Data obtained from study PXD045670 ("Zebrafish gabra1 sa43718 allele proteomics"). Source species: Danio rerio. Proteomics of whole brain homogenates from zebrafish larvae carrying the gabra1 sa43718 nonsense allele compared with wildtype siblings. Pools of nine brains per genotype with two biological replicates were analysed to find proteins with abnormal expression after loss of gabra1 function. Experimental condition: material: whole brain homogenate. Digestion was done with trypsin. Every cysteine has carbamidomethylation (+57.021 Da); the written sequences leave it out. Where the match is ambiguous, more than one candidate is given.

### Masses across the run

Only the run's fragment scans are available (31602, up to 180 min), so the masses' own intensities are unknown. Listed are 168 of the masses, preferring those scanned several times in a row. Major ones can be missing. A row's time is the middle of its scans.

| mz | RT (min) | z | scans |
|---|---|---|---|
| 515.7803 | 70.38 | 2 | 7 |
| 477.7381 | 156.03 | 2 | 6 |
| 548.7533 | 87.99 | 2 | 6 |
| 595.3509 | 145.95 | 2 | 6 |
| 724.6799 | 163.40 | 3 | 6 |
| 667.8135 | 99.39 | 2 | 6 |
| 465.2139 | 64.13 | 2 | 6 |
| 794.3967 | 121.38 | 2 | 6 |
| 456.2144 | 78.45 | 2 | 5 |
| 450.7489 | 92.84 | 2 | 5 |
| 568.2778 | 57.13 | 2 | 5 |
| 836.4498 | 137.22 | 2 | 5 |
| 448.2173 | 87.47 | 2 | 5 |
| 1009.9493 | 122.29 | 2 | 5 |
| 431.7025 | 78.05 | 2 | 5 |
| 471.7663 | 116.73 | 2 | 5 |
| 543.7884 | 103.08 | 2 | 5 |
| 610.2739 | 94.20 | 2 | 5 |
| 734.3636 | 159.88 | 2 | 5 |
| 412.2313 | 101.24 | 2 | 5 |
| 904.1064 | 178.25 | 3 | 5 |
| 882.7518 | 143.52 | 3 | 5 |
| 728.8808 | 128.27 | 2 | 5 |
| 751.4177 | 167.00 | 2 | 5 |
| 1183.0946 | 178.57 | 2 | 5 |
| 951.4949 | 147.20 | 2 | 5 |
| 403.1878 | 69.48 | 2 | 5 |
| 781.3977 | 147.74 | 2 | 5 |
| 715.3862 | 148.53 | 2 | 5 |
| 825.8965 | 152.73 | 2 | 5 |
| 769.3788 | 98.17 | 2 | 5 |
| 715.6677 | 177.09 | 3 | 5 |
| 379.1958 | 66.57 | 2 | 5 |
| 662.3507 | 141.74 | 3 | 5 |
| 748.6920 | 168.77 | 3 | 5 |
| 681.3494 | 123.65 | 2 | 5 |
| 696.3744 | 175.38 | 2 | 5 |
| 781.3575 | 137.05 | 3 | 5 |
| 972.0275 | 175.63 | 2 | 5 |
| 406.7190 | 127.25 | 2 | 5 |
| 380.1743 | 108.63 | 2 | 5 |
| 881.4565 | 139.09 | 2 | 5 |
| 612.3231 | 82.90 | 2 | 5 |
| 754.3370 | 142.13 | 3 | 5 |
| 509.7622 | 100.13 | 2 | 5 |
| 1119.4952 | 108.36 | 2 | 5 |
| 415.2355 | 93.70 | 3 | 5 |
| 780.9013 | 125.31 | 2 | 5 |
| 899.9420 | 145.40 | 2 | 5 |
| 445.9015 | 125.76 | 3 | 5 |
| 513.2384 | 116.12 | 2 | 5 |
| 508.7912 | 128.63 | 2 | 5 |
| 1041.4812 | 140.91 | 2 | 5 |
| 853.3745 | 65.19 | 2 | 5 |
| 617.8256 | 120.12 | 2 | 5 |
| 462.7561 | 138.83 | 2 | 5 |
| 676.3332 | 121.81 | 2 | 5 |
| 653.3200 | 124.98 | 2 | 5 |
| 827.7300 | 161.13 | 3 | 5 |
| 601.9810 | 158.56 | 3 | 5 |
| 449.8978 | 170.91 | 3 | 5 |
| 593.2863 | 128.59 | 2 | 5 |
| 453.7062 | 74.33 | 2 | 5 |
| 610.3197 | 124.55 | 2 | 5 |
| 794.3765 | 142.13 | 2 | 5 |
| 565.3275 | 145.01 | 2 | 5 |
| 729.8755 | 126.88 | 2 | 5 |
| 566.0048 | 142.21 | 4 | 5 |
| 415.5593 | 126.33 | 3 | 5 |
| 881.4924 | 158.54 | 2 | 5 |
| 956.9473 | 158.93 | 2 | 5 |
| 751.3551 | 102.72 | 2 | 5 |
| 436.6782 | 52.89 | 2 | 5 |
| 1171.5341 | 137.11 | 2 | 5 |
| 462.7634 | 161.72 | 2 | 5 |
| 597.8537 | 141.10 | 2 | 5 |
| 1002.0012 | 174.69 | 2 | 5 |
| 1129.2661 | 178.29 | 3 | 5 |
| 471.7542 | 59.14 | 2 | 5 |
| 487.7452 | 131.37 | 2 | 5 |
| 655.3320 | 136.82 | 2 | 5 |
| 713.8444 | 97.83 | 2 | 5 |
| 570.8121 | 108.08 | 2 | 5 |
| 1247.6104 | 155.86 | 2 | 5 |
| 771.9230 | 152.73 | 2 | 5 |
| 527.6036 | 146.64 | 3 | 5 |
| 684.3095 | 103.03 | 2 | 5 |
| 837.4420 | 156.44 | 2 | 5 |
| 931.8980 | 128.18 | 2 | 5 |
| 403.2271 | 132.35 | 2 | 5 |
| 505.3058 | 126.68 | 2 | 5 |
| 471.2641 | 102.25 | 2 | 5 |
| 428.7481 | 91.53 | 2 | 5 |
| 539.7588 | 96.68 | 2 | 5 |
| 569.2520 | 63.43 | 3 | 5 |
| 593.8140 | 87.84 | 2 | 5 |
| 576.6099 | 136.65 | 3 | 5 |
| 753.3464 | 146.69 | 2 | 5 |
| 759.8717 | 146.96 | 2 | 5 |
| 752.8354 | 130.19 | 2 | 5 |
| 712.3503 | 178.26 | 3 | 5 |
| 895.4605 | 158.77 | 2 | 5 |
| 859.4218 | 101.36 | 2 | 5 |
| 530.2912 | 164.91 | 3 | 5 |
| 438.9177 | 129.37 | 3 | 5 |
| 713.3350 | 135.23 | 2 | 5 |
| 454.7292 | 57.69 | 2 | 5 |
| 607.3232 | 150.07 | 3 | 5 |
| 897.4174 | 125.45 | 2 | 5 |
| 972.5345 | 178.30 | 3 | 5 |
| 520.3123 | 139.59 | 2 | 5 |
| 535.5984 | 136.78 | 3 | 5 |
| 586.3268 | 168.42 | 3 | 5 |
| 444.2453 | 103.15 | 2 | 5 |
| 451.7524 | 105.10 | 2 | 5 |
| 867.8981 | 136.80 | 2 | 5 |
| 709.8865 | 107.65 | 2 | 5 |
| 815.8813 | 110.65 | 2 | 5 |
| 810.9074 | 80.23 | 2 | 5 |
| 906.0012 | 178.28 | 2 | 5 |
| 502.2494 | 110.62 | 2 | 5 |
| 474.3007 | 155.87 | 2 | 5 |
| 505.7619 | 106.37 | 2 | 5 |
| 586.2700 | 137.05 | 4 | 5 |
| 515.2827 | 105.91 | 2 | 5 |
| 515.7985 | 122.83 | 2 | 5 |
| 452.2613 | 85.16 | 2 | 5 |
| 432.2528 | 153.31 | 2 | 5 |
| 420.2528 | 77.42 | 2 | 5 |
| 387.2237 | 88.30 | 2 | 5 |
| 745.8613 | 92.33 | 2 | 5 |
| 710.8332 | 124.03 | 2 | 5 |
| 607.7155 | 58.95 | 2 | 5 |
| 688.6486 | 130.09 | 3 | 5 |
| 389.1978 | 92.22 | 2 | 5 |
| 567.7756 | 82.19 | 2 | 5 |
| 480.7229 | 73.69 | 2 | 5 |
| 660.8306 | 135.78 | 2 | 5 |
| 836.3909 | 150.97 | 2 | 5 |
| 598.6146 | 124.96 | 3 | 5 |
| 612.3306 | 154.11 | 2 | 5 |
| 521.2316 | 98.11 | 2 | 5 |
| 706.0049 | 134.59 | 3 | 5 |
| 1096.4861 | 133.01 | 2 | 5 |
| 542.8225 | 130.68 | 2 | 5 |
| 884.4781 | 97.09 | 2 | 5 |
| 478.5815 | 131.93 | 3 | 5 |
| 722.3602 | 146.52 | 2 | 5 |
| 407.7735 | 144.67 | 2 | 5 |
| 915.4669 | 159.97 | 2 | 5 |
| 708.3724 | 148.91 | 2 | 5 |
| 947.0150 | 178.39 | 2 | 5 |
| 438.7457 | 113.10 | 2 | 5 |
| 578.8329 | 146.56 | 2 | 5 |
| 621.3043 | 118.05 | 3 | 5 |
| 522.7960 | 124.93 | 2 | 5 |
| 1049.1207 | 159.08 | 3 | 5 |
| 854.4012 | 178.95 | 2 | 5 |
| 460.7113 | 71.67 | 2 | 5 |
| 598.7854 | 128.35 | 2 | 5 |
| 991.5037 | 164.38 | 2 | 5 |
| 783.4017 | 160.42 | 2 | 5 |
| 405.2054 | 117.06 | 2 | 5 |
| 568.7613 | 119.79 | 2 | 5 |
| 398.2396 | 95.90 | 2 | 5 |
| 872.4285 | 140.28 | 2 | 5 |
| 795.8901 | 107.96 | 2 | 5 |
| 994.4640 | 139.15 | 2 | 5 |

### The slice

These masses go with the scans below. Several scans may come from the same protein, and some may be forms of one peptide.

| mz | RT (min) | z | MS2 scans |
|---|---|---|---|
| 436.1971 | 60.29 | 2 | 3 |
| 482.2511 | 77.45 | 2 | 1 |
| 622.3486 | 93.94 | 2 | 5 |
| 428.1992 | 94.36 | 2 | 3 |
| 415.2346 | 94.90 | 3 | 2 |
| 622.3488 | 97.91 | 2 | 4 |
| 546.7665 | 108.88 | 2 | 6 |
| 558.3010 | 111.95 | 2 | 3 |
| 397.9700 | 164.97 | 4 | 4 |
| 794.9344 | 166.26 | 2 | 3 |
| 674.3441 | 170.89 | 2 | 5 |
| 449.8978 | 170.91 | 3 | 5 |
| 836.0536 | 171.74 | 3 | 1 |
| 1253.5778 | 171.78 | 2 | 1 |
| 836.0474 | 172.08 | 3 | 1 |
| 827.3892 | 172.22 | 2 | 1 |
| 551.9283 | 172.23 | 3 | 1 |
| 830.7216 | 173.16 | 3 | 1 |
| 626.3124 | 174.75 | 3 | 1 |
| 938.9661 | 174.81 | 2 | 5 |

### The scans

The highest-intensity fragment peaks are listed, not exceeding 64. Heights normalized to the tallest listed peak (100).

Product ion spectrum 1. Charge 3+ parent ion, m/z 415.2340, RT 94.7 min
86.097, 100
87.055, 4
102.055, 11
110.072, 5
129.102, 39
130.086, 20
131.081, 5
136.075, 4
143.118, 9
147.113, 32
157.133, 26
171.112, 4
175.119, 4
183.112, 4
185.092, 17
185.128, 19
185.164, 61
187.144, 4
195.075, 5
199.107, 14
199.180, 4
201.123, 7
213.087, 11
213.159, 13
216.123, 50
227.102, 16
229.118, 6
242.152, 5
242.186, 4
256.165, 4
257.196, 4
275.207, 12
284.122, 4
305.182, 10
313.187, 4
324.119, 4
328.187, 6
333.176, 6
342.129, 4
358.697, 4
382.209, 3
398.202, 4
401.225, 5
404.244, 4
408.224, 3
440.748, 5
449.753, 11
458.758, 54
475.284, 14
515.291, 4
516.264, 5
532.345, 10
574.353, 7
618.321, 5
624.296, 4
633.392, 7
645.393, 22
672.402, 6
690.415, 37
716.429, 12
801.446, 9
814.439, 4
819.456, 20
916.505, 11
Marked peaks: y1 = 147.113, y2 = 275.207, y5 = 532.345, y6 = 633.392, y7 = 690.415, y8 = 819.456, y9 = 916.505, y9^2+ = 458.758, y11^3+ = 382.209, b2 = 213.159, b3 = 328.187, y1-H2O = 129.102, y1-NH3 = 130.086, y2-H2O = 257.196, y7-H2O = 672.402, y8-H2O = 801.446, y8-H2O^2+ = 401.225, y9-H2O^2+ = 449.753, a2 = 185.164, internal SI-H2O = 183.112, internal DP-CO = 185.092, internal PE-CO = 199.107, internal SI = 201.123, internal DP = 213.087, internal PE = 227.102, internal LD = 229.118, internal IK = 242.186, internal PEG = 284.122, internal DPE-H2O = 324.119, internal DPE = 342.129, immonium L/I = 86.097, immonium E = 102.055
Possible identities:
* VLDPEGTGSIKK [0.99]
Source protein: Myosin regulatory light chain 2, skeletal muscle isoform A (mylpfa, O93409)

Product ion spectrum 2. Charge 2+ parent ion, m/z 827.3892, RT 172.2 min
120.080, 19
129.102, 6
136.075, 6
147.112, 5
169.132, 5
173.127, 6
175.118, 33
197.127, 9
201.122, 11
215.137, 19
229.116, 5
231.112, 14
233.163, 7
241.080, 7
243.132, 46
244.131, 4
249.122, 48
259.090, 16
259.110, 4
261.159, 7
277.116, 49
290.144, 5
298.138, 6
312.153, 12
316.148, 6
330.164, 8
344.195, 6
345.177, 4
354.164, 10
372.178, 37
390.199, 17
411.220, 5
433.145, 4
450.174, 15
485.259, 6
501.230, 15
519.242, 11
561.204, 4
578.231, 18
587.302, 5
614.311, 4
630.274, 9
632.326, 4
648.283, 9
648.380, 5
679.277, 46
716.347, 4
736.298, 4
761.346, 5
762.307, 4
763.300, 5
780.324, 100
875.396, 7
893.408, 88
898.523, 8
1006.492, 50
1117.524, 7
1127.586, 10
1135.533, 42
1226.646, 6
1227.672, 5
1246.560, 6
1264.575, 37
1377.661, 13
Marked peaks: y1 = 175.118, y2 = 290.144, y3 = 450.174, y4 = 578.231, y5 = 679.277, y6 = 780.324, y7 = 893.408, y8 = 1006.492, y9 = 1135.533, y10 = 1264.575, y11 = 1377.661, b2 = 277.116, b3 = 390.199, b4 = 519.242, b5 = 648.283, y3-NH3 = 433.145, y4-NH3 = 561.204, y6-NH3 = 763.300, y7-H2O = 875.396, y9-H2O = 1117.524, y10-H2O = 1246.560, b4-H2O = 501.230, b5-H2O = 630.274, a2 = 249.122, internal LT-H2O = 197.127, internal LT = 215.137, internal FL-CO = 233.163, internal EE-H2O = 241.080, internal LE = 243.132, internal EE = 259.090, internal FL = 261.159, internal LEEL = 485.259, immonium F = 120.080
Possible identities:
* EFLEELLTTQCDR [0.90]
Source protein: Myosin regulatory light chain 2, skeletal muscle isoform A (mylpfa, O93409) (or a close relative)

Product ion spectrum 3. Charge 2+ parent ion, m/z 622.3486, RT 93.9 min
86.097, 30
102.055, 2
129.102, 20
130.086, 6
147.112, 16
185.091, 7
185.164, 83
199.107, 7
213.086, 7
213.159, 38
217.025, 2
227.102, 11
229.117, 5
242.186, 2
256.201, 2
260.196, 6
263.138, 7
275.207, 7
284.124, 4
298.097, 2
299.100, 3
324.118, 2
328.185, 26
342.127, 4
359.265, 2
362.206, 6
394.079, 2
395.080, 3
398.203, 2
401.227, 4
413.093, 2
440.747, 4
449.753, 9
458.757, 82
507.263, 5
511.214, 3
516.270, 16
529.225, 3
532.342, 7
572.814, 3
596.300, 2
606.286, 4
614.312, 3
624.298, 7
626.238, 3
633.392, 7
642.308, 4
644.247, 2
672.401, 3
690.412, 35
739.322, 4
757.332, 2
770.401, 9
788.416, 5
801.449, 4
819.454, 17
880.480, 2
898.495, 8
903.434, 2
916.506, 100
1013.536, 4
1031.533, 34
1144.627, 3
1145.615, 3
Same neutral mass as scan 1, in a different charge state. Shared peaks include scan 1's y1, y2, y5, y6, y7, y8, y9 and y9^2+.
Marked peaks: y1 = 147.112, y2 = 275.207, y5 = 532.342, y6 = 633.392, y7 = 690.412, y8 = 819.454, y9 = 916.506, y9^2+ = 458.757, y10 = 1031.533, y10^2+ = 516.270, y11 = 1144.627, y11^2+ = 572.814, b2 = 213.159, b3 = 328.185, y1-H2O = 129.102, y1-NH3 = 130.086, y7-H2O = 672.401, y8-H2O = 801.449, y8-H2O^2+ = 401.227, y9-H2O = 898.495, y9-H2O^2+ = 449.753, y10-H2O^2+ = 507.263, a2 = 185.164, internal DP-CO = 185.091, internal PE-CO = 199.107, internal DP = 213.086, internal PE = 227.102, internal LD = 229.117, internal IK = 242.186, internal PEG = 284.124, internal DPE-H2O = 324.118, internal DPE = 342.127, internal PEGTGS = 529.225, immonium L/I = 86.097, immonium E = 102.055
Possible identities:
* VLDPEGTGSIKK [0.99]
Source protein: Myosin regulatory light chain 2, skeletal muscle isoform A (mylpfa, O93409)

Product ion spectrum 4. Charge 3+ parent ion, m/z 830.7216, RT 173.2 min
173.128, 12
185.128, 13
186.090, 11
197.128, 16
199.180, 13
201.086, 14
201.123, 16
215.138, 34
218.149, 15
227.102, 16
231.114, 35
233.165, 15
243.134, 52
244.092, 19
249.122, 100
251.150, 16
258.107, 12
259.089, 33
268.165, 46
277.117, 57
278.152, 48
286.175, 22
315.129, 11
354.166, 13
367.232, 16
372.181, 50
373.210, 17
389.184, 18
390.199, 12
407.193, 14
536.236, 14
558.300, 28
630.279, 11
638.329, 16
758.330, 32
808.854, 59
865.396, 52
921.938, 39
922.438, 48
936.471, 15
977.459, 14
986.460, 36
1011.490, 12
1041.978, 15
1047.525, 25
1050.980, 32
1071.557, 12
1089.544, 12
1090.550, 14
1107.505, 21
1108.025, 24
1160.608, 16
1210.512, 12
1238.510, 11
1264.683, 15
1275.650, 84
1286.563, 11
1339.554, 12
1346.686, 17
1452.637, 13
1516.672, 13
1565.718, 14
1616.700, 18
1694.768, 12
Relative to scan 2, this peptide measures about 836.38 Da heavier. The peaks in common include that scan's b2 and b3. Moved by the same mass: that scan's y1 to 1011.490 (y8 here), y6 to 1616.700 (y13 here).
Marked peaks: y2 = 278.152, y3 = 407.193, y4 = 536.236, y8 = 1011.490, y12^2+ = 758.330, y13 = 1616.700, y13^2+ = 808.854, y14^2+ = 865.396, y15^2+ = 921.938, y16^2+ = 986.460, y17^2+ = 1050.980, b2 = 277.117, b3 = 390.199, y3-H2O = 389.184, y16-H2O^2+ = 977.459, y17-H2O^2+ = 1041.978, b5-H2O = 630.279, a2 = 249.122, y15^2+ 13C = 922.438
Possible identities:
* EFLEELLTTQCDRFTAEEMK [0.99]
Source protein: Myosin regulatory light chain 2, skeletal muscle isoform A (mylpfa, O93409) (or a close relative)

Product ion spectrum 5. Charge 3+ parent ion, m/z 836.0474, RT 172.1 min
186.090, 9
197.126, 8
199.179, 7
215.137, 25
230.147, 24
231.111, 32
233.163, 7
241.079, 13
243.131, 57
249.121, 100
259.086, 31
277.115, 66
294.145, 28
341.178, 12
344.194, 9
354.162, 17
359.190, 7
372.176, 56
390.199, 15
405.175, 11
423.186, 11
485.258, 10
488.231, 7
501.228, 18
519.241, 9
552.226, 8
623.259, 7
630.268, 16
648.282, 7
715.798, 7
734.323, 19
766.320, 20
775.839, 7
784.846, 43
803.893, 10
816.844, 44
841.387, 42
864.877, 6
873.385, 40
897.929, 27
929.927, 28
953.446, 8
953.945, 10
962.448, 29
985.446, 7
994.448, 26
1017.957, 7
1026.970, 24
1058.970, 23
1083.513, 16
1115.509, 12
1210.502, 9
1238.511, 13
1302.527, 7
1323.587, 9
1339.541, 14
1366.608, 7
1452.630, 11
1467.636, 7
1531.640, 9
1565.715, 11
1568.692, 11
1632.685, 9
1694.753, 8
Compared with scan 4, this peptide measures about 15.98 Da heavier. Shared peaks include scan 4's b2 and b3. Moved by the same mass, divided by the ion's charge: scan 4's y4 to 552.226, y12^2+ to 766.320, y13 to 1632.685, y13^2+ to 816.844, y14^2+ to 873.385.
Marked peaks: y2 = 294.145, y3 = 423.186, y4 = 552.226, y5 = 623.259, y10 = 1302.527, y11^2+ = 715.798, y12 = 1531.640, y12^2+ = 766.320, y13 = 1632.685, y13^2+ = 816.844, y14^2+ = 873.385, y15^2+ = 929.927, y16^2+ = 994.448, y17^2+ = 1058.970, y18^2+ = 1115.509, b2 = 277.115, b3 = 390.199, b4 = 519.241, b5 = 648.282, y2-CH4SO = 230.147, y3-CH4SO = 359.190, y3-H2O = 405.175, y4-CH4SO = 488.231, y12-CH4SO = 1467.636, y12-CH4SO^2+ = 734.323, y13-CH4SO = 1568.692, y13-CH4SO^2+ = 784.846, y14-CH4SO^2+ = 841.387, y14-NH3^2+ = 864.877, y15-CH4SO^2+ = 897.929, y16-CH4SO^2+ = 962.448, y16-H2O^2+ = 985.446, y17-CH4SO^2+ = 1026.970, y18-CH4SO^2+ = 1083.513, b4-H2O = 501.228, b5-H2O = 630.268, a2 = 249.121, internal LT-H2O = 197.126, internal LT = 215.137, internal LE = 243.131, internal LEEL = 485.258
Possible identities:
* EFLEELLTTQCDRFTAEEM(ox)K [0.90]
Source protein: Myosin regulatory light chain 2, skeletal muscle isoform A (mylpfa, O93409) (or a close relative)

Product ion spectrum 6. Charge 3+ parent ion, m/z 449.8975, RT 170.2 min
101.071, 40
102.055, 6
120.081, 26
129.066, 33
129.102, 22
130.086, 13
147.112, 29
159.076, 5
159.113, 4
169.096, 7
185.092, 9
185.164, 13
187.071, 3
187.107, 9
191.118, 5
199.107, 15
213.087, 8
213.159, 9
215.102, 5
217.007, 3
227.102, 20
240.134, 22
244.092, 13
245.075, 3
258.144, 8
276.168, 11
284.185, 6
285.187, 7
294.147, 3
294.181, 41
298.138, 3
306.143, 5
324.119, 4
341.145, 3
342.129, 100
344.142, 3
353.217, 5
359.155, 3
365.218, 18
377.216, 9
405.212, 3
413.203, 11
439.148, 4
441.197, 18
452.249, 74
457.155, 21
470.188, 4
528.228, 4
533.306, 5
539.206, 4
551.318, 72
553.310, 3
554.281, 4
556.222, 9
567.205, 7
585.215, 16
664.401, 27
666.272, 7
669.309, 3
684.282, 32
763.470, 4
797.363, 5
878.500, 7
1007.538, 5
Marked peaks: y1 = 147.112, y2 = 294.181, y3 = 365.218, y4 = 452.249, y5 = 551.318, y6 = 664.401, y7 = 763.470, y8 = 878.500, y9 = 1007.538, b2 = 129.066, b3 = 244.092, b4 = 341.145, b5 = 470.188, b6 = 585.215, b7 = 684.282, b8 = 797.363, y1-H2O = 129.102, y1-NH3 = 130.086, y2-H2O = 276.168, y5-H2O = 533.306, b6-H2O = 567.205, b7-H2O = 666.272, a2 = 101.071, internal SA = 159.076, internal VS-CO = 159.113, internal VS-H2O = 169.096, internal DP-CO = 185.092, internal VI-CO = 185.164, internal AD = 187.071, internal VS = 187.107, internal PE-CO = 199.107, internal DP = 213.087, internal VI = 213.159, internal DV = 215.102, internal PE = 227.102, internal VSA-H2O = 240.134, internal ED = 245.075, internal VSA = 258.144, internal SAF = 306.143, internal DPE-H2O = 324.119, internal DPE = 342.129, internal EDV = 344.142, internal VSAF = 405.212, internal PEDV = 441.197, internal DPED = 457.155, internal PEDVI = 554.281, immonium E = 102.055, immonium F = 120.081
Possible identities:
* GADPEDVIVSAFK [0.99]
Source protein: Myosin regulatory light chain 2, skeletal muscle isoform A (mylpfa, O93409) (or a close relative)

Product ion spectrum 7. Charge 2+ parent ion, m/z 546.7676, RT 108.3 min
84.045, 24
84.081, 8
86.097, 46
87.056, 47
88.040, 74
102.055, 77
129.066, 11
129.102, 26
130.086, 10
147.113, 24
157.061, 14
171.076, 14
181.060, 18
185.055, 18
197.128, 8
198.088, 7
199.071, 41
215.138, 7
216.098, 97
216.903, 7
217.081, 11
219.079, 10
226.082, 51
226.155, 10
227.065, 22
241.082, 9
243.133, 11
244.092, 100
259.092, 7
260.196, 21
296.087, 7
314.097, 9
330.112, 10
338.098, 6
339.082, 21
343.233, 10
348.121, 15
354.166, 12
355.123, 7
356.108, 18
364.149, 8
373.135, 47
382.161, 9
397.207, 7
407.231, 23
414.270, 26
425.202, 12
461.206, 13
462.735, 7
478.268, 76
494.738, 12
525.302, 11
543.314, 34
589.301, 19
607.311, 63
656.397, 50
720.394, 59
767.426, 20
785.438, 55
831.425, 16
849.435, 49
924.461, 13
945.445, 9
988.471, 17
Marked peaks: y1 = 147.113, y2 = 260.196, y3 = 407.231, y4 = 478.268, y5 = 607.311, y6 = 720.394, y7 = 849.435, b2 = 244.092, b3 = 373.135, y1-H2O = 129.102, y1-NH3 = 130.086, y3-CH4SO = 343.233, y4-CH4SO = 414.270, y5-CH4SO = 543.314, y5-H2O = 589.301, y6-CH4SO = 656.397, y7-CH4SO = 785.438, y7-H2O = 831.425, b2-H2O = 226.082, b2-NH3 = 227.065, b3-H2O = 355.123, b3-NH3 = 356.108, a1 = 87.056, a2 = 216.098, internal EL-CO = 215.138, internal AM(ox) = 219.079, internal EE-H2O = 241.082, internal EL = 243.133, internal EE = 259.092, internal EAM(ox)-H2O = 330.112, internal EAM(ox) = 348.121, internal LEAM(ox) = 461.206, immonium E-H2O = 84.045, immonium K-NH3 = 84.081, immonium L/I = 86.097, immonium E = 102.055
Possible identities:
* NEELEAM(ox)IK [0.99]
Source protein: Myosin regulatory light chain 2, skeletal muscle isoform A (mylpfa, O93409)

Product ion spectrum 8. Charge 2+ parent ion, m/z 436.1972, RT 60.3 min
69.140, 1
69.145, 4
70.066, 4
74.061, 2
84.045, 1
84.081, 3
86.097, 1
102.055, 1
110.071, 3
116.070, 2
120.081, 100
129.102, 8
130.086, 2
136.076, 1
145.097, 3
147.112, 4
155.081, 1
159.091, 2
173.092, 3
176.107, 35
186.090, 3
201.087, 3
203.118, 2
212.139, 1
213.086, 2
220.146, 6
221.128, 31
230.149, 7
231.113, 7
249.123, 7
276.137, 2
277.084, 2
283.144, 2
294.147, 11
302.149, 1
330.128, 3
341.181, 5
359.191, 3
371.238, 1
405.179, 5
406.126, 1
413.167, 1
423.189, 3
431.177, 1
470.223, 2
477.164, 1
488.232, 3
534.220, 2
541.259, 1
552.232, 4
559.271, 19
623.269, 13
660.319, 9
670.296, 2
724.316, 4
Against scan 5, the neutral mass is about 1634.74 Da lighter. Shared peaks include that scan's y2, y3, y4 and y5.
Marked peaks: y1 = 147.112, y2 = 294.147, y3 = 423.189, y4 = 552.232, y5 = 623.269, y6 = 724.316, b2 = 249.123, y1-H2O = 129.102, y1-NH3 = 130.086, y2-CH4SO = 230.149, y2-H2O = 276.137, y3-CH4SO = 359.191, y3-H2O = 405.179, y4-CH4SO = 488.232, y4-H2O = 534.220, y5-CH4SO = 559.271, y6-CH4SO = 660.319, b2-H2O = 231.113, b3-H2O = 302.149, a2 = 221.128, internal TA-CO = 145.097, internal TA-H2O = 155.081, internal TA = 173.092, internal AE = 201.087, internal EM(ox) = 277.084, internal AEE = 330.128, internal EEM(ox) = 406.126, internal TAEE = 431.177, internal AEEM(ox) = 477.164, immonium T = 74.061, immonium E-H2O = 84.045, immonium K-NH3 = 84.081, immonium E = 102.055, immonium F = 120.081
Possible identities:
* FTAEEM(ox)K [0.99]
Source protein: Myosin regulatory light chain 2, skeletal muscle isoform A (mylpfa, O93409) (or a close relative)

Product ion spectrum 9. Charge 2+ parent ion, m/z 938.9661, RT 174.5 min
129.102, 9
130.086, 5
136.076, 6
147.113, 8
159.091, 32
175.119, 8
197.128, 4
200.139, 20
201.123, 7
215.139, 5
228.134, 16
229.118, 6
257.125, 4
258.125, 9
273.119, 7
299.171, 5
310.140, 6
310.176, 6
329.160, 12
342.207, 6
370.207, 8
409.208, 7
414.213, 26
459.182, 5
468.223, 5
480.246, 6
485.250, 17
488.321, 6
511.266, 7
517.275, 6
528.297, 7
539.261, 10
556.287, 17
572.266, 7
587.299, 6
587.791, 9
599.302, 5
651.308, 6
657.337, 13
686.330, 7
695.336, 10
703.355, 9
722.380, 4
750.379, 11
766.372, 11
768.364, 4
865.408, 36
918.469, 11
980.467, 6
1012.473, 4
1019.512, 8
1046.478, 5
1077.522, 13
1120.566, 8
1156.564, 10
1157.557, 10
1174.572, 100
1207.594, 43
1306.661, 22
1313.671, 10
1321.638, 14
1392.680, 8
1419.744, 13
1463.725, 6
Marked peaks: y1 = 147.113, y2 = 310.176, y6 = 695.336, y7 = 766.372, y9 = 980.467, y10 = 1077.522, y10^2+ = 539.261, y11 = 1174.572, y11^2+ = 587.791, y12 = 1321.638, y13 = 1392.680, y14 = 1463.725, b2 = 228.134, b3 = 414.213, b4 = 485.250, b5 = 556.287, b6 = 703.355, y1-H2O = 129.102, y1-NH3 = 130.086, y11-H2O = 1156.564, b4-NH3 = 468.223, b6-NH3 = 686.330, a2 = 200.139, internal WA = 258.125, internal PPD = 310.140, internal WAA = 329.160, internal PPDV = 409.208, internal PPDVA = 480.246, immonium Y = 136.076, immonium W = 159.091, y11-H2O 13C = 1157.557
Possible identities:
* NLWAAFPPDVAGNVDYK [0.99]
Source protein: Myosin regulatory light chain 2, skeletal muscle isoform A (mylpfa, O93409) (or a close relative)

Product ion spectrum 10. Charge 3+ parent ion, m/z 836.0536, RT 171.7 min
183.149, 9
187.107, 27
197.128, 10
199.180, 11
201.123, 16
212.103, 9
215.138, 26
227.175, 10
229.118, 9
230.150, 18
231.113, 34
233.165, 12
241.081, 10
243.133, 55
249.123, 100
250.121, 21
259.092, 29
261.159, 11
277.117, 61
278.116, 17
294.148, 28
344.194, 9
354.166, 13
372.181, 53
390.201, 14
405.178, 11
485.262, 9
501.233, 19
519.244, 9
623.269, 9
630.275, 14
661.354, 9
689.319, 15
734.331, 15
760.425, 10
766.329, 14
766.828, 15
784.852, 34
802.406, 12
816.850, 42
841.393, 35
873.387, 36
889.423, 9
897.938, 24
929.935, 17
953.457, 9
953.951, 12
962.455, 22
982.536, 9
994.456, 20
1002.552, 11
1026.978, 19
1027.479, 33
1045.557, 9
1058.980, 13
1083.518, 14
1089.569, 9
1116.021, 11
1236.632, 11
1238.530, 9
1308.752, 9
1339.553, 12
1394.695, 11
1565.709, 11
Same precursor as scan 5 and at about the same time. Recurring here: scan 5's y2, y5, y12^2+, y13^2+, y14^2+, y15^2+, y16^2+ and y17^2+.
Marked peaks: y2 = 294.148, y5 = 623.269, y8 = 1027.479, y12^2+ = 766.329, y13^2+ = 816.850, y14^2+ = 873.387, y15^2+ = 929.935, y16^2+ = 994.456, y17^2+ = 1058.980, b2 = 277.117, b3 = 390.201, b4 = 519.244, y2-CH4SO = 230.150, y3-H2O = 405.178, y12-CH4SO^2+ = 734.331, y13-CH4SO^2+ = 784.852, y14-CH4SO^2+ = 841.393, y15-CH4SO^2+ = 897.938, y16-CH4SO^2+ = 962.455, y17-CH4SO^2+ = 1026.978, b4-H2O = 501.233, b5-H2O = 630.275, a2 = 249.123, internal LEEL = 485.262, y12^2+ 13C = 766.828
Possible identities:
* EFLEELLTTQCDRFTAEEM(ox)K [0.99]
Source protein: Myosin regulatory light chain 2, skeletal muscle isoform A (mylpfa, O93409) (or a close relative)

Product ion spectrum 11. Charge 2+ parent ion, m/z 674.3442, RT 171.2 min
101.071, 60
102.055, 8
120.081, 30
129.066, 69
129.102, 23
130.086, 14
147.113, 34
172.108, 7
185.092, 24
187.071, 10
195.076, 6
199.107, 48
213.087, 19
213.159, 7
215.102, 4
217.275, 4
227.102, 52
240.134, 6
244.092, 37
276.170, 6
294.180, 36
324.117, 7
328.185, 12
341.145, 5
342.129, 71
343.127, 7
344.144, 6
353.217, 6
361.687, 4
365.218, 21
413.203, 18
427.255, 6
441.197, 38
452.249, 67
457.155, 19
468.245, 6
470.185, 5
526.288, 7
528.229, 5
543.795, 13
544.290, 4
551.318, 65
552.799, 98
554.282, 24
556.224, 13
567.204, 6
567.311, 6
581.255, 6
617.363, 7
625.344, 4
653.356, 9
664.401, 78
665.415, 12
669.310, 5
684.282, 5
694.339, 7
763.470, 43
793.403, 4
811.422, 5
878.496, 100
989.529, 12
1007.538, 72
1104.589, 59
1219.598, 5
Same neutral mass as scan 6, at another charge. The peaks in common include that scan's y2, y3, y4, y5, y6, y7, y8 and y9.
Marked peaks: y1 = 147.113, y2 = 294.180, y3 = 365.218, y4 = 452.249, y5 = 551.318, y6 = 664.401, y7 = 763.470, y8 = 878.496, y9 = 1007.538, y10 = 1104.589, y10^2+ = 552.799, b2 = 129.066, b3 = 244.092, b4 = 341.145, b5 = 470.185, b7 = 684.282, y1-H2O = 129.102, y1-NH3 = 130.086, y2-H2O = 276.170, y9-H2O = 989.529, y10-H2O^2+ = 543.795, y10-NH3^2+ = 544.290, b6-H2O = 567.204, a2 = 101.071, internal DP-CO = 185.092, internal AD = 187.071, internal PE-CO = 199.107, internal DP = 213.087, internal VI = 213.159, internal DV = 215.102, internal PE = 227.102, internal DPE-H2O = 324.117, internal DVI = 328.185, internal DPE = 342.129, internal EDV = 344.144, internal DVIV = 427.255, internal PEDV = 441.197, internal DPED = 457.155, internal PEDVI = 554.282, immonium E = 102.055, immonium F = 120.081
Possible identities:
* GADPEDVIVSAFK [0.99]
Source protein: Myosin regulatory light chain 2, skeletal muscle isoform A (mylpfa, O93409) (or a close relative)

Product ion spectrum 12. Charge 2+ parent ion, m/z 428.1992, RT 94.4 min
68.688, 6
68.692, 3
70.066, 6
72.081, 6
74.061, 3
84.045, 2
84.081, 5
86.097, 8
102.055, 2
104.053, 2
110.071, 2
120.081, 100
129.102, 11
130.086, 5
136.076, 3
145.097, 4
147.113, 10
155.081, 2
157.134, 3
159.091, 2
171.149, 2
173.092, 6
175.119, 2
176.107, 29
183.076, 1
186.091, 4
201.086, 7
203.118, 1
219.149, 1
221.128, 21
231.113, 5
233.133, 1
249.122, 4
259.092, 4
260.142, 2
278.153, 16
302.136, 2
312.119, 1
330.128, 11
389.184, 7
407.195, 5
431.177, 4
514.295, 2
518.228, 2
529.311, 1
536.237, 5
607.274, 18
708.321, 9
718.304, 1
Compared with scan 8, this peptide measures about 16.00 Da lighter. Shared peaks include that scan's b2 and y1. Moved by the same mass: scan 8's y2 to 278.153, y3 to 407.195, y4 to 536.237, y5 to 607.274, y6 to 708.321.
Marked peaks: y1 = 147.113, y2 = 278.153, y3 = 407.195, y4 = 536.237, y5 = 607.274, y6 = 708.321, b2 = 249.122, y1-H2O = 129.102, y1-NH3 = 130.086, y2-H2O = 260.142, y3-H2O = 389.184, y4-H2O = 518.228, b2-H2O = 231.113, a2 = 221.128, internal TA-CO = 145.097, internal TA-H2O = 155.081, internal TA = 173.092, internal AE-H2O = 183.076, internal AE = 201.086, internal EE = 259.092, internal TAE = 302.136, internal AEE-H2O = 312.119, internal AEE = 330.128, internal TAEE = 431.177, immonium T = 74.061, immonium E-H2O = 84.045, immonium K-NH3 = 84.081, immonium E = 102.055, immonium M = 104.053, immonium F = 120.081
Possible identities:
* FTAEEMK [0.99]
Source protein: Myosin regulatory light chain 2, skeletal muscle isoform A (mylpfa, O93409) (or a close relative)

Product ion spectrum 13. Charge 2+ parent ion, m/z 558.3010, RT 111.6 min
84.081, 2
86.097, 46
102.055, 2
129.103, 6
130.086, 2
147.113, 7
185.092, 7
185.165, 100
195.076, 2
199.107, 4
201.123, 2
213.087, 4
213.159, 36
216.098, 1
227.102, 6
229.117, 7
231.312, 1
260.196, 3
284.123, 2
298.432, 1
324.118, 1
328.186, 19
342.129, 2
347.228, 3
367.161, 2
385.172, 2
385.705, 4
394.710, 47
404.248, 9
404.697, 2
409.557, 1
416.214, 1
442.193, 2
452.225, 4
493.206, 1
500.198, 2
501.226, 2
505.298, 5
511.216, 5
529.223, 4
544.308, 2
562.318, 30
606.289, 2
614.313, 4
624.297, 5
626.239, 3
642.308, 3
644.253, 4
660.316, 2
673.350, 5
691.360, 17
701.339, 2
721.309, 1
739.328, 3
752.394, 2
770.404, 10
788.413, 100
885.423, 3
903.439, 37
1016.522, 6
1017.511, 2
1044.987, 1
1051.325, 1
Compared with scan 1, the neutral mass is about 128.09 Da lighter. Shared peaks include that scan's b2, b3 and y1. Shifted by that mass: scan 1's y5 to 404.248 (y4 here), y6 to 505.298 (y5 here), y7 to 562.318 (y6 here), y8 to 691.360 (y7 here), y9 to 788.413 (y8 here).
Marked peaks: y1 = 147.113, y2 = 260.196, y3 = 347.228, y4 = 404.248, y5 = 505.298, y6 = 562.318, y7 = 691.360, y8 = 788.413, y8^2+ = 394.710, y9 = 903.439, y9^2+ = 452.225, y10 = 1016.522, b2 = 213.159, b3 = 328.186, y1-H2O = 129.103, y1-NH3 = 130.086, y6-H2O = 544.308, y7-H2O = 673.350, y8-H2O = 770.404, y8-H2O^2+ = 385.705, y9-H2O = 885.423, a2 = 185.165, internal DP-CO = 185.092, internal PE-CO = 199.107, internal SI = 201.123, internal DP = 213.087, internal GTG = 216.098, internal PE = 227.102, internal LD = 229.117, internal PEG = 284.123, internal DPE-H2O = 324.118, internal DPE = 342.129, internal PEGT = 385.172, internal PEGTG = 442.193, internal PEGTGS = 529.223, immonium K-NH3 = 84.081, immonium L/I = 86.097, immonium E = 102.055
Possible identities:
* VLDPEGTGSIK [0.99]
Source protein: Myosin regulatory light chain 2, skeletal muscle isoform A (mylpfa, O93409)

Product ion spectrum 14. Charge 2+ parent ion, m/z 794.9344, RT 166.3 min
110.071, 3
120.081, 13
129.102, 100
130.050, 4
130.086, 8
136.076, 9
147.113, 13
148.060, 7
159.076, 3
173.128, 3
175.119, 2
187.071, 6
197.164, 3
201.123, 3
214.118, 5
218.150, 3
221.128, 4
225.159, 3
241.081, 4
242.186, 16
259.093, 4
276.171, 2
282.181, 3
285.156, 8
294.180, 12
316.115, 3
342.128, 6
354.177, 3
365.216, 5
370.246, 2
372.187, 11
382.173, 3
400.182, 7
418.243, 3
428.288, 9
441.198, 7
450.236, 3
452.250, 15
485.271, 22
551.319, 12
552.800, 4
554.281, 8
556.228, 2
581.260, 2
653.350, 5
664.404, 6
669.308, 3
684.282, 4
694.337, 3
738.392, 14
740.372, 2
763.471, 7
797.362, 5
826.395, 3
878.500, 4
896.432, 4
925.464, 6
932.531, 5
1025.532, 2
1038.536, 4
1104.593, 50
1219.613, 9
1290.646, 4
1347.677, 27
Compared with scan 11, the neutral mass is about 241.18 Da heavier. Recurring here: scan 11's y3, y4, y5, y6, y7, y8, y10 and y10^2+. Moved by the same mass: scan 11's b2 to 370.246 (b4 here), b3 to 485.271 (b5 here), b7 to 925.464 (b9 here).
Marked peaks: y1 = 147.113, y2 = 294.180, y3 = 365.216, y4 = 452.250, y5 = 551.319, y6 = 664.404, y7 = 763.471, y8 = 878.500, y10 = 1104.593, y10^2+ = 552.800, y11 = 1219.613, y12 = 1290.646, y13 = 1347.677, y14^2+ = 738.392, b2 = 242.186, b4 = 370.246, b5 = 485.271, b8 = 826.395, b9 = 925.464, b10 = 1038.536, y1-H2O = 129.102, y1-NH3 = 130.086, y2-H2O = 276.171, b2-NH3 = 225.159, b3-NH3 = 282.181, b7-NH3 = 694.337, internal SA = 159.076, internal AD = 187.071, internal DPE = 342.128, internal KGAD = 372.187, internal PEDV = 441.198, internal PEDVI = 554.281, internal PEDVIV = 653.350, immonium F = 120.081
Possible identities:
* LKGADPEDVIVSAFK [0.99]
Source protein: Myosin regulatory light chain 2, skeletal muscle isoform A (mylpfa, O93409) (or a close relative)

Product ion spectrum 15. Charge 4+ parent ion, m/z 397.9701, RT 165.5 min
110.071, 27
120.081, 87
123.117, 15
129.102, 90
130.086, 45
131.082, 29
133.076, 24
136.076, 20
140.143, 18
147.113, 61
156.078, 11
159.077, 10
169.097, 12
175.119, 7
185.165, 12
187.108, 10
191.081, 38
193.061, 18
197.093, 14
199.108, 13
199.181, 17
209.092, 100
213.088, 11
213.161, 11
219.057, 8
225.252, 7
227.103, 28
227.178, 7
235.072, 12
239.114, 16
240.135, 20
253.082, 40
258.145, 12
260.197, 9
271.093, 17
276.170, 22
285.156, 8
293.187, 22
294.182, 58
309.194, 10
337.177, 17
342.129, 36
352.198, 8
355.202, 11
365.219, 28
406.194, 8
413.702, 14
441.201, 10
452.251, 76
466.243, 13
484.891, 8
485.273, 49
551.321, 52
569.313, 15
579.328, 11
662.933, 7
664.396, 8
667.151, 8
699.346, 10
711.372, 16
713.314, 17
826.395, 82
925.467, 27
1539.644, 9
Same neutral mass as scan 14, in a different charge state. Shared peaks include that scan's b5, b8, b9, y1, y2, y3, y4 and y5.
Marked peaks: y1 = 147.113, y2 = 294.182, y3 = 365.219, y4 = 452.251, y5 = 551.321, b5 = 485.273, b7 = 711.372, b8 = 826.395, b8^2+ = 413.702, b9 = 925.467, b11^2+ = 569.313, y1-H2O = 129.102, y1-NH3 = 130.086, y2-H2O = 276.170, internal SA-CO = 131.082, internal SA = 159.077, internal VS-H2O = 169.097, internal VI-CO = 185.165, internal VS = 187.108, internal PE-CO = 199.108, internal PE-H2O = 209.092, internal DP = 213.088, internal VI = 213.161, internal PE = 227.103, internal VSA-H2O = 240.135, internal VSA = 258.145, internal DPE = 342.129, internal PEDV = 441.201, immonium F = 120.081
Possible identities:
* LKGADPEDVIVSAFK [0.99]
Source protein: Myosin regulatory light chain 2, skeletal muscle isoform A (mylpfa, O93409) (or a close relative)

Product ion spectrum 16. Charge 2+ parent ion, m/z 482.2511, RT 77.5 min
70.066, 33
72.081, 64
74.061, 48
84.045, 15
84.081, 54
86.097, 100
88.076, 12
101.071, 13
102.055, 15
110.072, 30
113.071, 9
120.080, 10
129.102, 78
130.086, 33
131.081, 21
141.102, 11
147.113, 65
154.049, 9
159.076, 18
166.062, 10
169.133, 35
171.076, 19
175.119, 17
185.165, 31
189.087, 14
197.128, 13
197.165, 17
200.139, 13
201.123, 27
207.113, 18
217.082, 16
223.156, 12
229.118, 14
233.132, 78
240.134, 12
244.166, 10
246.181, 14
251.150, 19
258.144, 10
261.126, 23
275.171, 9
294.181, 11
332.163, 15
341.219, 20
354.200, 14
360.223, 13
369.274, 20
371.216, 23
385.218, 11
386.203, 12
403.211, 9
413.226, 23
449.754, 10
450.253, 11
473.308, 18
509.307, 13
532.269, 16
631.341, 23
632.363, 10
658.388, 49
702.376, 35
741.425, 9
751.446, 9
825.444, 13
Marked peaks: y1 = 147.113, y2 = 246.181, y3 = 360.223, y4 = 473.308, y6 = 658.388, y7^2+ = 403.211, b2 = 159.076, y1-H2O = 129.102, y1-NH3 = 130.086, y7-CH4SO = 741.425, y7-CH4SO^2+ = 371.216, a2 = 131.081, parent-CH4SO^2+ = 450.253, immonium V = 72.081, immonium Q-NH3 = 84.045, immonium K-NH3 = 84.081, immonium L/I = 86.097, immonium Q = 101.071
Possible identities:
* ASM(ox)GQLNVK [0.99]
Source protein: Myosin regulatory light chain 2, skeletal muscle isoform A (mylpfa, O93409)

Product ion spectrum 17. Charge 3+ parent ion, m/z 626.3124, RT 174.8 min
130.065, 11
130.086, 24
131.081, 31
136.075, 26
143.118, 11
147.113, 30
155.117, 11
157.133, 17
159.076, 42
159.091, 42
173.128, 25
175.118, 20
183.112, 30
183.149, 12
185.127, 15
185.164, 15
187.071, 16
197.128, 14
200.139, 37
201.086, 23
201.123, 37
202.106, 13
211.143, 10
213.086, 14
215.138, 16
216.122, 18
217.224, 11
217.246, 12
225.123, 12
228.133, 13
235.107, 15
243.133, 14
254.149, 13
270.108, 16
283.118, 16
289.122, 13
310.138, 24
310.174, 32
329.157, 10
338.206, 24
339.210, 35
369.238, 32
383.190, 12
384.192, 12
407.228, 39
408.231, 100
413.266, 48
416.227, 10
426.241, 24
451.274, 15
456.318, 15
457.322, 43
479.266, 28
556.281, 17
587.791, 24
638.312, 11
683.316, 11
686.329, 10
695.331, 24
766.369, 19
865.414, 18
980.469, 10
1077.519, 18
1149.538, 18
Same neutral mass as scan 9, at another charge and at about the same time. The peaks in common include that scan's b5, y1, y2, y6, y7, y9, y10 and y11^2+.
Marked peaks: y1 = 147.113, y2 = 310.174, y5 = 638.312, y6 = 695.331, y7 = 766.369, y9 = 980.469, y10 = 1077.519, y11^2+ = 587.791, b2 = 228.133, b5 = 556.281, y1-NH3 = 130.086, b6-NH3 = 686.329, a2 = 200.139, internal PPD = 310.138, internal WAA = 329.157, internal PDVA = 383.190, immonium Y = 136.075, immonium W = 159.091
Possible identities:
* NLWAAFPPDVAGNVDYK [0.99]
Source protein: Myosin regulatory light chain 2, skeletal muscle isoform A (mylpfa, O93409) (or a close relative)

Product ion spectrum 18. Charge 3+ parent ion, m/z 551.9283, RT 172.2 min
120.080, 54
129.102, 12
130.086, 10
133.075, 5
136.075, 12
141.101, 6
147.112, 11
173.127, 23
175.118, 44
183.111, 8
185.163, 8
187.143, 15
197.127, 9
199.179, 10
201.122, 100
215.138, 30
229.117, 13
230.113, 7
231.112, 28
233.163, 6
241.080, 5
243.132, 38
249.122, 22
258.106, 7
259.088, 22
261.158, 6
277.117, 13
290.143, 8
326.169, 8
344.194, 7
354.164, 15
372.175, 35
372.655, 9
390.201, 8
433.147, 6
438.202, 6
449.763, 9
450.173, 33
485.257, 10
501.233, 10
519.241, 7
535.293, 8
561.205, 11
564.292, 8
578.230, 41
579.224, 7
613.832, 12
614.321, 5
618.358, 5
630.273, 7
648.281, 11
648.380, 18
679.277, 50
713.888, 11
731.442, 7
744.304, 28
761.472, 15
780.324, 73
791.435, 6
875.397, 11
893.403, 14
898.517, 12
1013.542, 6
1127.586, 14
Same neutral mass as scan 2, at another charge and at about the same time. The peaks in common include that scan's b5, y1, y2, y3, y4, y5, y6 and y7.
Marked peaks: y1 = 175.118, y2 = 290.143, y3 = 450.173, y4 = 578.230, y5 = 679.277, y6 = 780.324, y7 = 893.403, b2 = 277.117, b3 = 390.201, b4 = 519.241, b5 = 648.281, y3-NH3 = 433.147, y4-NH3 = 561.205, y7-H2O = 875.397, y7-H2O^2+ = 438.202, b4-H2O = 501.233, b5-H2O = 630.273, a2 = 249.122, internal LEE-H2O = 354.164, internal LEE = 372.175, internal LEEL = 485.257, immonium F = 120.080
Possible identities:
* EFLEELLTTQCDR [0.90]
Source protein: Myosin regulatory light chain 2, skeletal muscle isoform A (mylpfa, O93409) (or a close relative)
Probably mixed in: DLSLVNDHLLNFVR/3 at m/z 552.30, with b2 = 229.117, y4 = 535.293, y5 = 648.380, y7 = 898.517, y8 = 1013.542, y9 = 1127.586

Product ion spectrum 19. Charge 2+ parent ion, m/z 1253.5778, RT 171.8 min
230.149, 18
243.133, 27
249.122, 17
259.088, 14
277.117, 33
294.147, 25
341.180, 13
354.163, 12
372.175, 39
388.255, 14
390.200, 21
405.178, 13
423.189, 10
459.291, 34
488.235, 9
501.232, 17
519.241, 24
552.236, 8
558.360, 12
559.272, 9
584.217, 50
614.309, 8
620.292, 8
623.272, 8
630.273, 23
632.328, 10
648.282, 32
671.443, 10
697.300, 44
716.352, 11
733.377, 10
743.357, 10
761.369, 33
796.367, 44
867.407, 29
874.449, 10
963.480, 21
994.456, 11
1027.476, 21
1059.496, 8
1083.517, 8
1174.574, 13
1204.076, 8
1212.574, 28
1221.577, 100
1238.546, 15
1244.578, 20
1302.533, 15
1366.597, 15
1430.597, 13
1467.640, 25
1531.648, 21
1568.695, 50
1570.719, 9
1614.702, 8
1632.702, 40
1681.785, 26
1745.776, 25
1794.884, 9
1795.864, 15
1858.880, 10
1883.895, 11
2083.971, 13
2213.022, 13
The same neutral mass as scan 10, at another charge and at about the same time. Shared peaks include that scan's b2, b3, b4, y2, y5, y8 and y16^2+.
Marked peaks: y2 = 294.147, y3 = 423.189, y4 = 552.236, y5 = 623.272, y8 = 1027.476, y10 = 1302.533, y11 = 1430.597, y12 = 1531.648, y13 = 1632.702, y14 = 1745.776, y15 = 1858.880, y16^2+ = 994.456, b2 = 277.117, b3 = 390.200, b4 = 519.241, b5 = 648.282, b6 = 761.369, b7 = 874.449, b15 = 1883.895, b17 = 2083.971, b18 = 2213.022, y2-CH4SO = 230.149, y3-H2O = 405.178, y4-CH4SO = 488.235, y5-CH4SO = 559.272, y8-CH4SO = 963.480, y10-CH4SO = 1238.546, y11-CH4SO = 1366.597, y12-CH4SO = 1467.640, y13-CH4SO = 1568.695, y13-H2O = 1614.702, y14-CH4SO = 1681.785, b4-H2O = 501.232, b5-H2O = 630.273, b6-H2O = 743.357, a2 = 249.122, a5 = 620.292, a6 = 733.377, parent-CH4SO^2+ = 1221.577, parent-H2O^2+ = 1244.578, internal LEE-H2O = 354.163, internal LEE = 372.175
Possible identities:
* EFLEELLTTQCDRFTAEEM(ox)K [0.99]
Source protein: Myosin regulatory light chain 2, skeletal muscle isoform A (mylpfa, O93409) (or a close relative)

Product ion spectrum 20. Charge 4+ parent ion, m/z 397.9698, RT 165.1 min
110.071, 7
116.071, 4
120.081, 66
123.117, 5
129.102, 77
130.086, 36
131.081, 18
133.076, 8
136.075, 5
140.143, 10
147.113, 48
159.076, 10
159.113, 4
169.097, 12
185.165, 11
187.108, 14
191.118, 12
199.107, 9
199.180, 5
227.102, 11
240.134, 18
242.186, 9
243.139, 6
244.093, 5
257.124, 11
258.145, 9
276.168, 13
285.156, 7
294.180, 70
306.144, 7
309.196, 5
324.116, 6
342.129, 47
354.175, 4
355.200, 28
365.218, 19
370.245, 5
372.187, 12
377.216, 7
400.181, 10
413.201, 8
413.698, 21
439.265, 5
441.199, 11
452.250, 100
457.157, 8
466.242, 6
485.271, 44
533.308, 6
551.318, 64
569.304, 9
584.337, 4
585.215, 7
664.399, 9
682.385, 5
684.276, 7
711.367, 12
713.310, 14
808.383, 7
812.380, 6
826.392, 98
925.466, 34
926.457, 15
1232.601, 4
Same precursor as scan 15 and at about the same time. Shared peaks include scan 15's b8^2+, b9, b11^2+, y1, y2, y3, y4 and y5.
Marked peaks: y1 = 147.113, y2 = 294.180, y3 = 365.218, y4 = 452.250, y5 = 551.318, y6 = 664.399, b2 = 242.186, b4 = 370.245, b5 = 485.271, b5^2+ = 243.139, b7 = 711.367, b8 = 826.392, b8^2+ = 413.698, b9 = 925.466, b11^2+ = 569.304, y1-H2O = 129.102, y1-NH3 = 130.086, y2-H2O = 276.168, y5-H2O = 533.308, b8-H2O = 808.383, internal SA-CO = 131.081, internal SA = 159.076, internal VS-CO = 159.113, internal VS-H2O = 169.097, internal VS = 187.108, internal PE-CO = 199.107, internal PE = 227.102, internal VSA-H2O = 240.134, internal GAD = 244.093, internal VSA = 258.145, internal SAF = 306.144, internal DPE-H2O = 324.116, internal DPE = 342.129, internal KGAD = 372.187, internal PEDV = 441.199, internal DPED = 457.157, immonium F = 120.081
Possible identities:
* LKGADPEDVIVSAFK [0.99]
Source protein: Myosin regulatory light chain 2, skeletal muscle isoform A (mylpfa, O93409) (or a close relative)

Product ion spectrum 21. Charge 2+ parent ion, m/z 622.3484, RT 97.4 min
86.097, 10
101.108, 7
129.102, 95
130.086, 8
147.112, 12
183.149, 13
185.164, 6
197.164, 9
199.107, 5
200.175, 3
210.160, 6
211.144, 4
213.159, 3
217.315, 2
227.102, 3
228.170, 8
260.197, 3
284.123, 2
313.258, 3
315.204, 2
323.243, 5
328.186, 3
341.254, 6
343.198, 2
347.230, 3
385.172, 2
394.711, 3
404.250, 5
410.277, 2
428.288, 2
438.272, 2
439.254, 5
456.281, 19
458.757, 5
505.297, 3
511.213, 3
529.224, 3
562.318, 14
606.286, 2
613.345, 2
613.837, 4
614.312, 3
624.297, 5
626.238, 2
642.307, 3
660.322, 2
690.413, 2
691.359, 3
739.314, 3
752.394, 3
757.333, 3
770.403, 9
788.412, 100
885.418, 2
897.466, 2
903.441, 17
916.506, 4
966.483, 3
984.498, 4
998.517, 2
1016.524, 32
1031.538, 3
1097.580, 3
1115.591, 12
Compared with scan 13, the neutral mass is about 128.09 Da heavier. Recurring here: scan 13's y4, y5, y6, y7, y8, y8^2+, y9 and y10. Shifted by that mass: that scan's b2 to 341.254 (b3 here), b3 to 456.281 (b4 here).
Marked peaks: y1 = 147.112, y2 = 260.197, y3 = 347.230, y4 = 404.250, y5 = 505.297, y6 = 562.318, y7 = 691.359, y8 = 788.412, y8^2+ = 394.711, y9 = 903.441, y10 = 1016.524, y11 = 1115.591, b2 = 228.170, b3 = 341.254, b4 = 456.281, b9 = 897.466, b10 = 984.498, b11 = 1097.580, y1-H2O = 129.102, y1-NH3 = 130.086, y8-H2O = 770.403, y10-H2O = 998.517, b2-H2O = 210.160, b2-NH3 = 211.144, b3-H2O = 323.243, b4-H2O = 438.272, b4-NH3 = 439.254, b10-H2O = 966.483, a1 = 101.108, a2 = 200.175, a3 = 313.258, a4 = 428.288, parent-H2O^2+ = 613.345, parent-NH3^2+ = 613.837, internal VL-CO = 185.164, internal PE-CO = 199.107, internal VL = 213.159, internal PE = 227.102, internal PEG = 284.123, internal VLD = 328.186, internal PEGT = 385.172, internal PEGTGS = 529.224, immonium L/I = 86.097
Possible identities:
* KVLDPEGTGSIK [0.99]
Source protein: Myosin regulatory light chain 2, skeletal muscle isoform A (mylpfa, O93409)

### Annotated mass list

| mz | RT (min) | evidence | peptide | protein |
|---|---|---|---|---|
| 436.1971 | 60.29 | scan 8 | FTAEEM(ox)K | mylpfa (or a close relative) |
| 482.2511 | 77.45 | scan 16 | ASM(ox)GQLNVK | mylpfa |
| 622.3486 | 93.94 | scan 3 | VLDPEGTGSIKK | mylpfa |
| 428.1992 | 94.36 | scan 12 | FTAEEMK | mylpfa (or a close relative) |
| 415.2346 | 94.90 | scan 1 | VLDPEGTGSIKK | mylpfa |
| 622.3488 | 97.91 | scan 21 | KVLDPEGTGSIK | mylpfa |
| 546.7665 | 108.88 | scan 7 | NEELEAM(ox)IK | mylpfa |
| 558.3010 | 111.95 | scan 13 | VLDPEGTGSIK | mylpfa |
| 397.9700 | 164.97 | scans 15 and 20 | LKGADPEDVIVSAFK | mylpfa (or a close relative) |
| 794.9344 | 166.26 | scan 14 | LKGADPEDVIVSAFK | mylpfa (or a close relative) |
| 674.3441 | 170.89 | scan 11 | GADPEDVIVSAFK | mylpfa (or a close relative) |
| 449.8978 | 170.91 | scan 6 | GADPEDVIVSAFK | mylpfa (or a close relative) |
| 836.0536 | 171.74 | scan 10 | EFLEELLTTQCDRFTAEEM(ox)K | mylpfa (or a close relative) |
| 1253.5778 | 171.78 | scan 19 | EFLEELLTTQCDRFTAEEM(ox)K | mylpfa (or a close relative) |
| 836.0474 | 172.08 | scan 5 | EFLEELLTTQCDRFTAEEM(ox)K | mylpfa (or a close relative) |
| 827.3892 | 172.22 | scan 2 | EFLEELLTTQCDR | mylpfa (or a close relative) |
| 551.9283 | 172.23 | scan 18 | EFLEELLTTQCDR | mylpfa (or a close relative) |
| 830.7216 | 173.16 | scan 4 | EFLEELLTTQCDRFTAEEMK | mylpfa (or a close relative) |
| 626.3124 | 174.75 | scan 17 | NLWAAFPPDVAGNVDYK | mylpfa (or a close relative) |
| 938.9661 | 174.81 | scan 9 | NLWAAFPPDVAGNVDYK | mylpfa (or a close relative) |

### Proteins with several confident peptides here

- Scans 1, 2, 3, 4, 5, 6, 7, 8, 9, 10, 11, 12, 13, 14, 15, 16, 17, 18, 19, 20 and 21: 11 peptides of Myosin regulatory light chain 2, skeletal muscle isoform A (mylpfa, O93409). These scans cover residues 56-73 and 92-155 of its 169 residues. 6 of the peptides could also come from a close relative.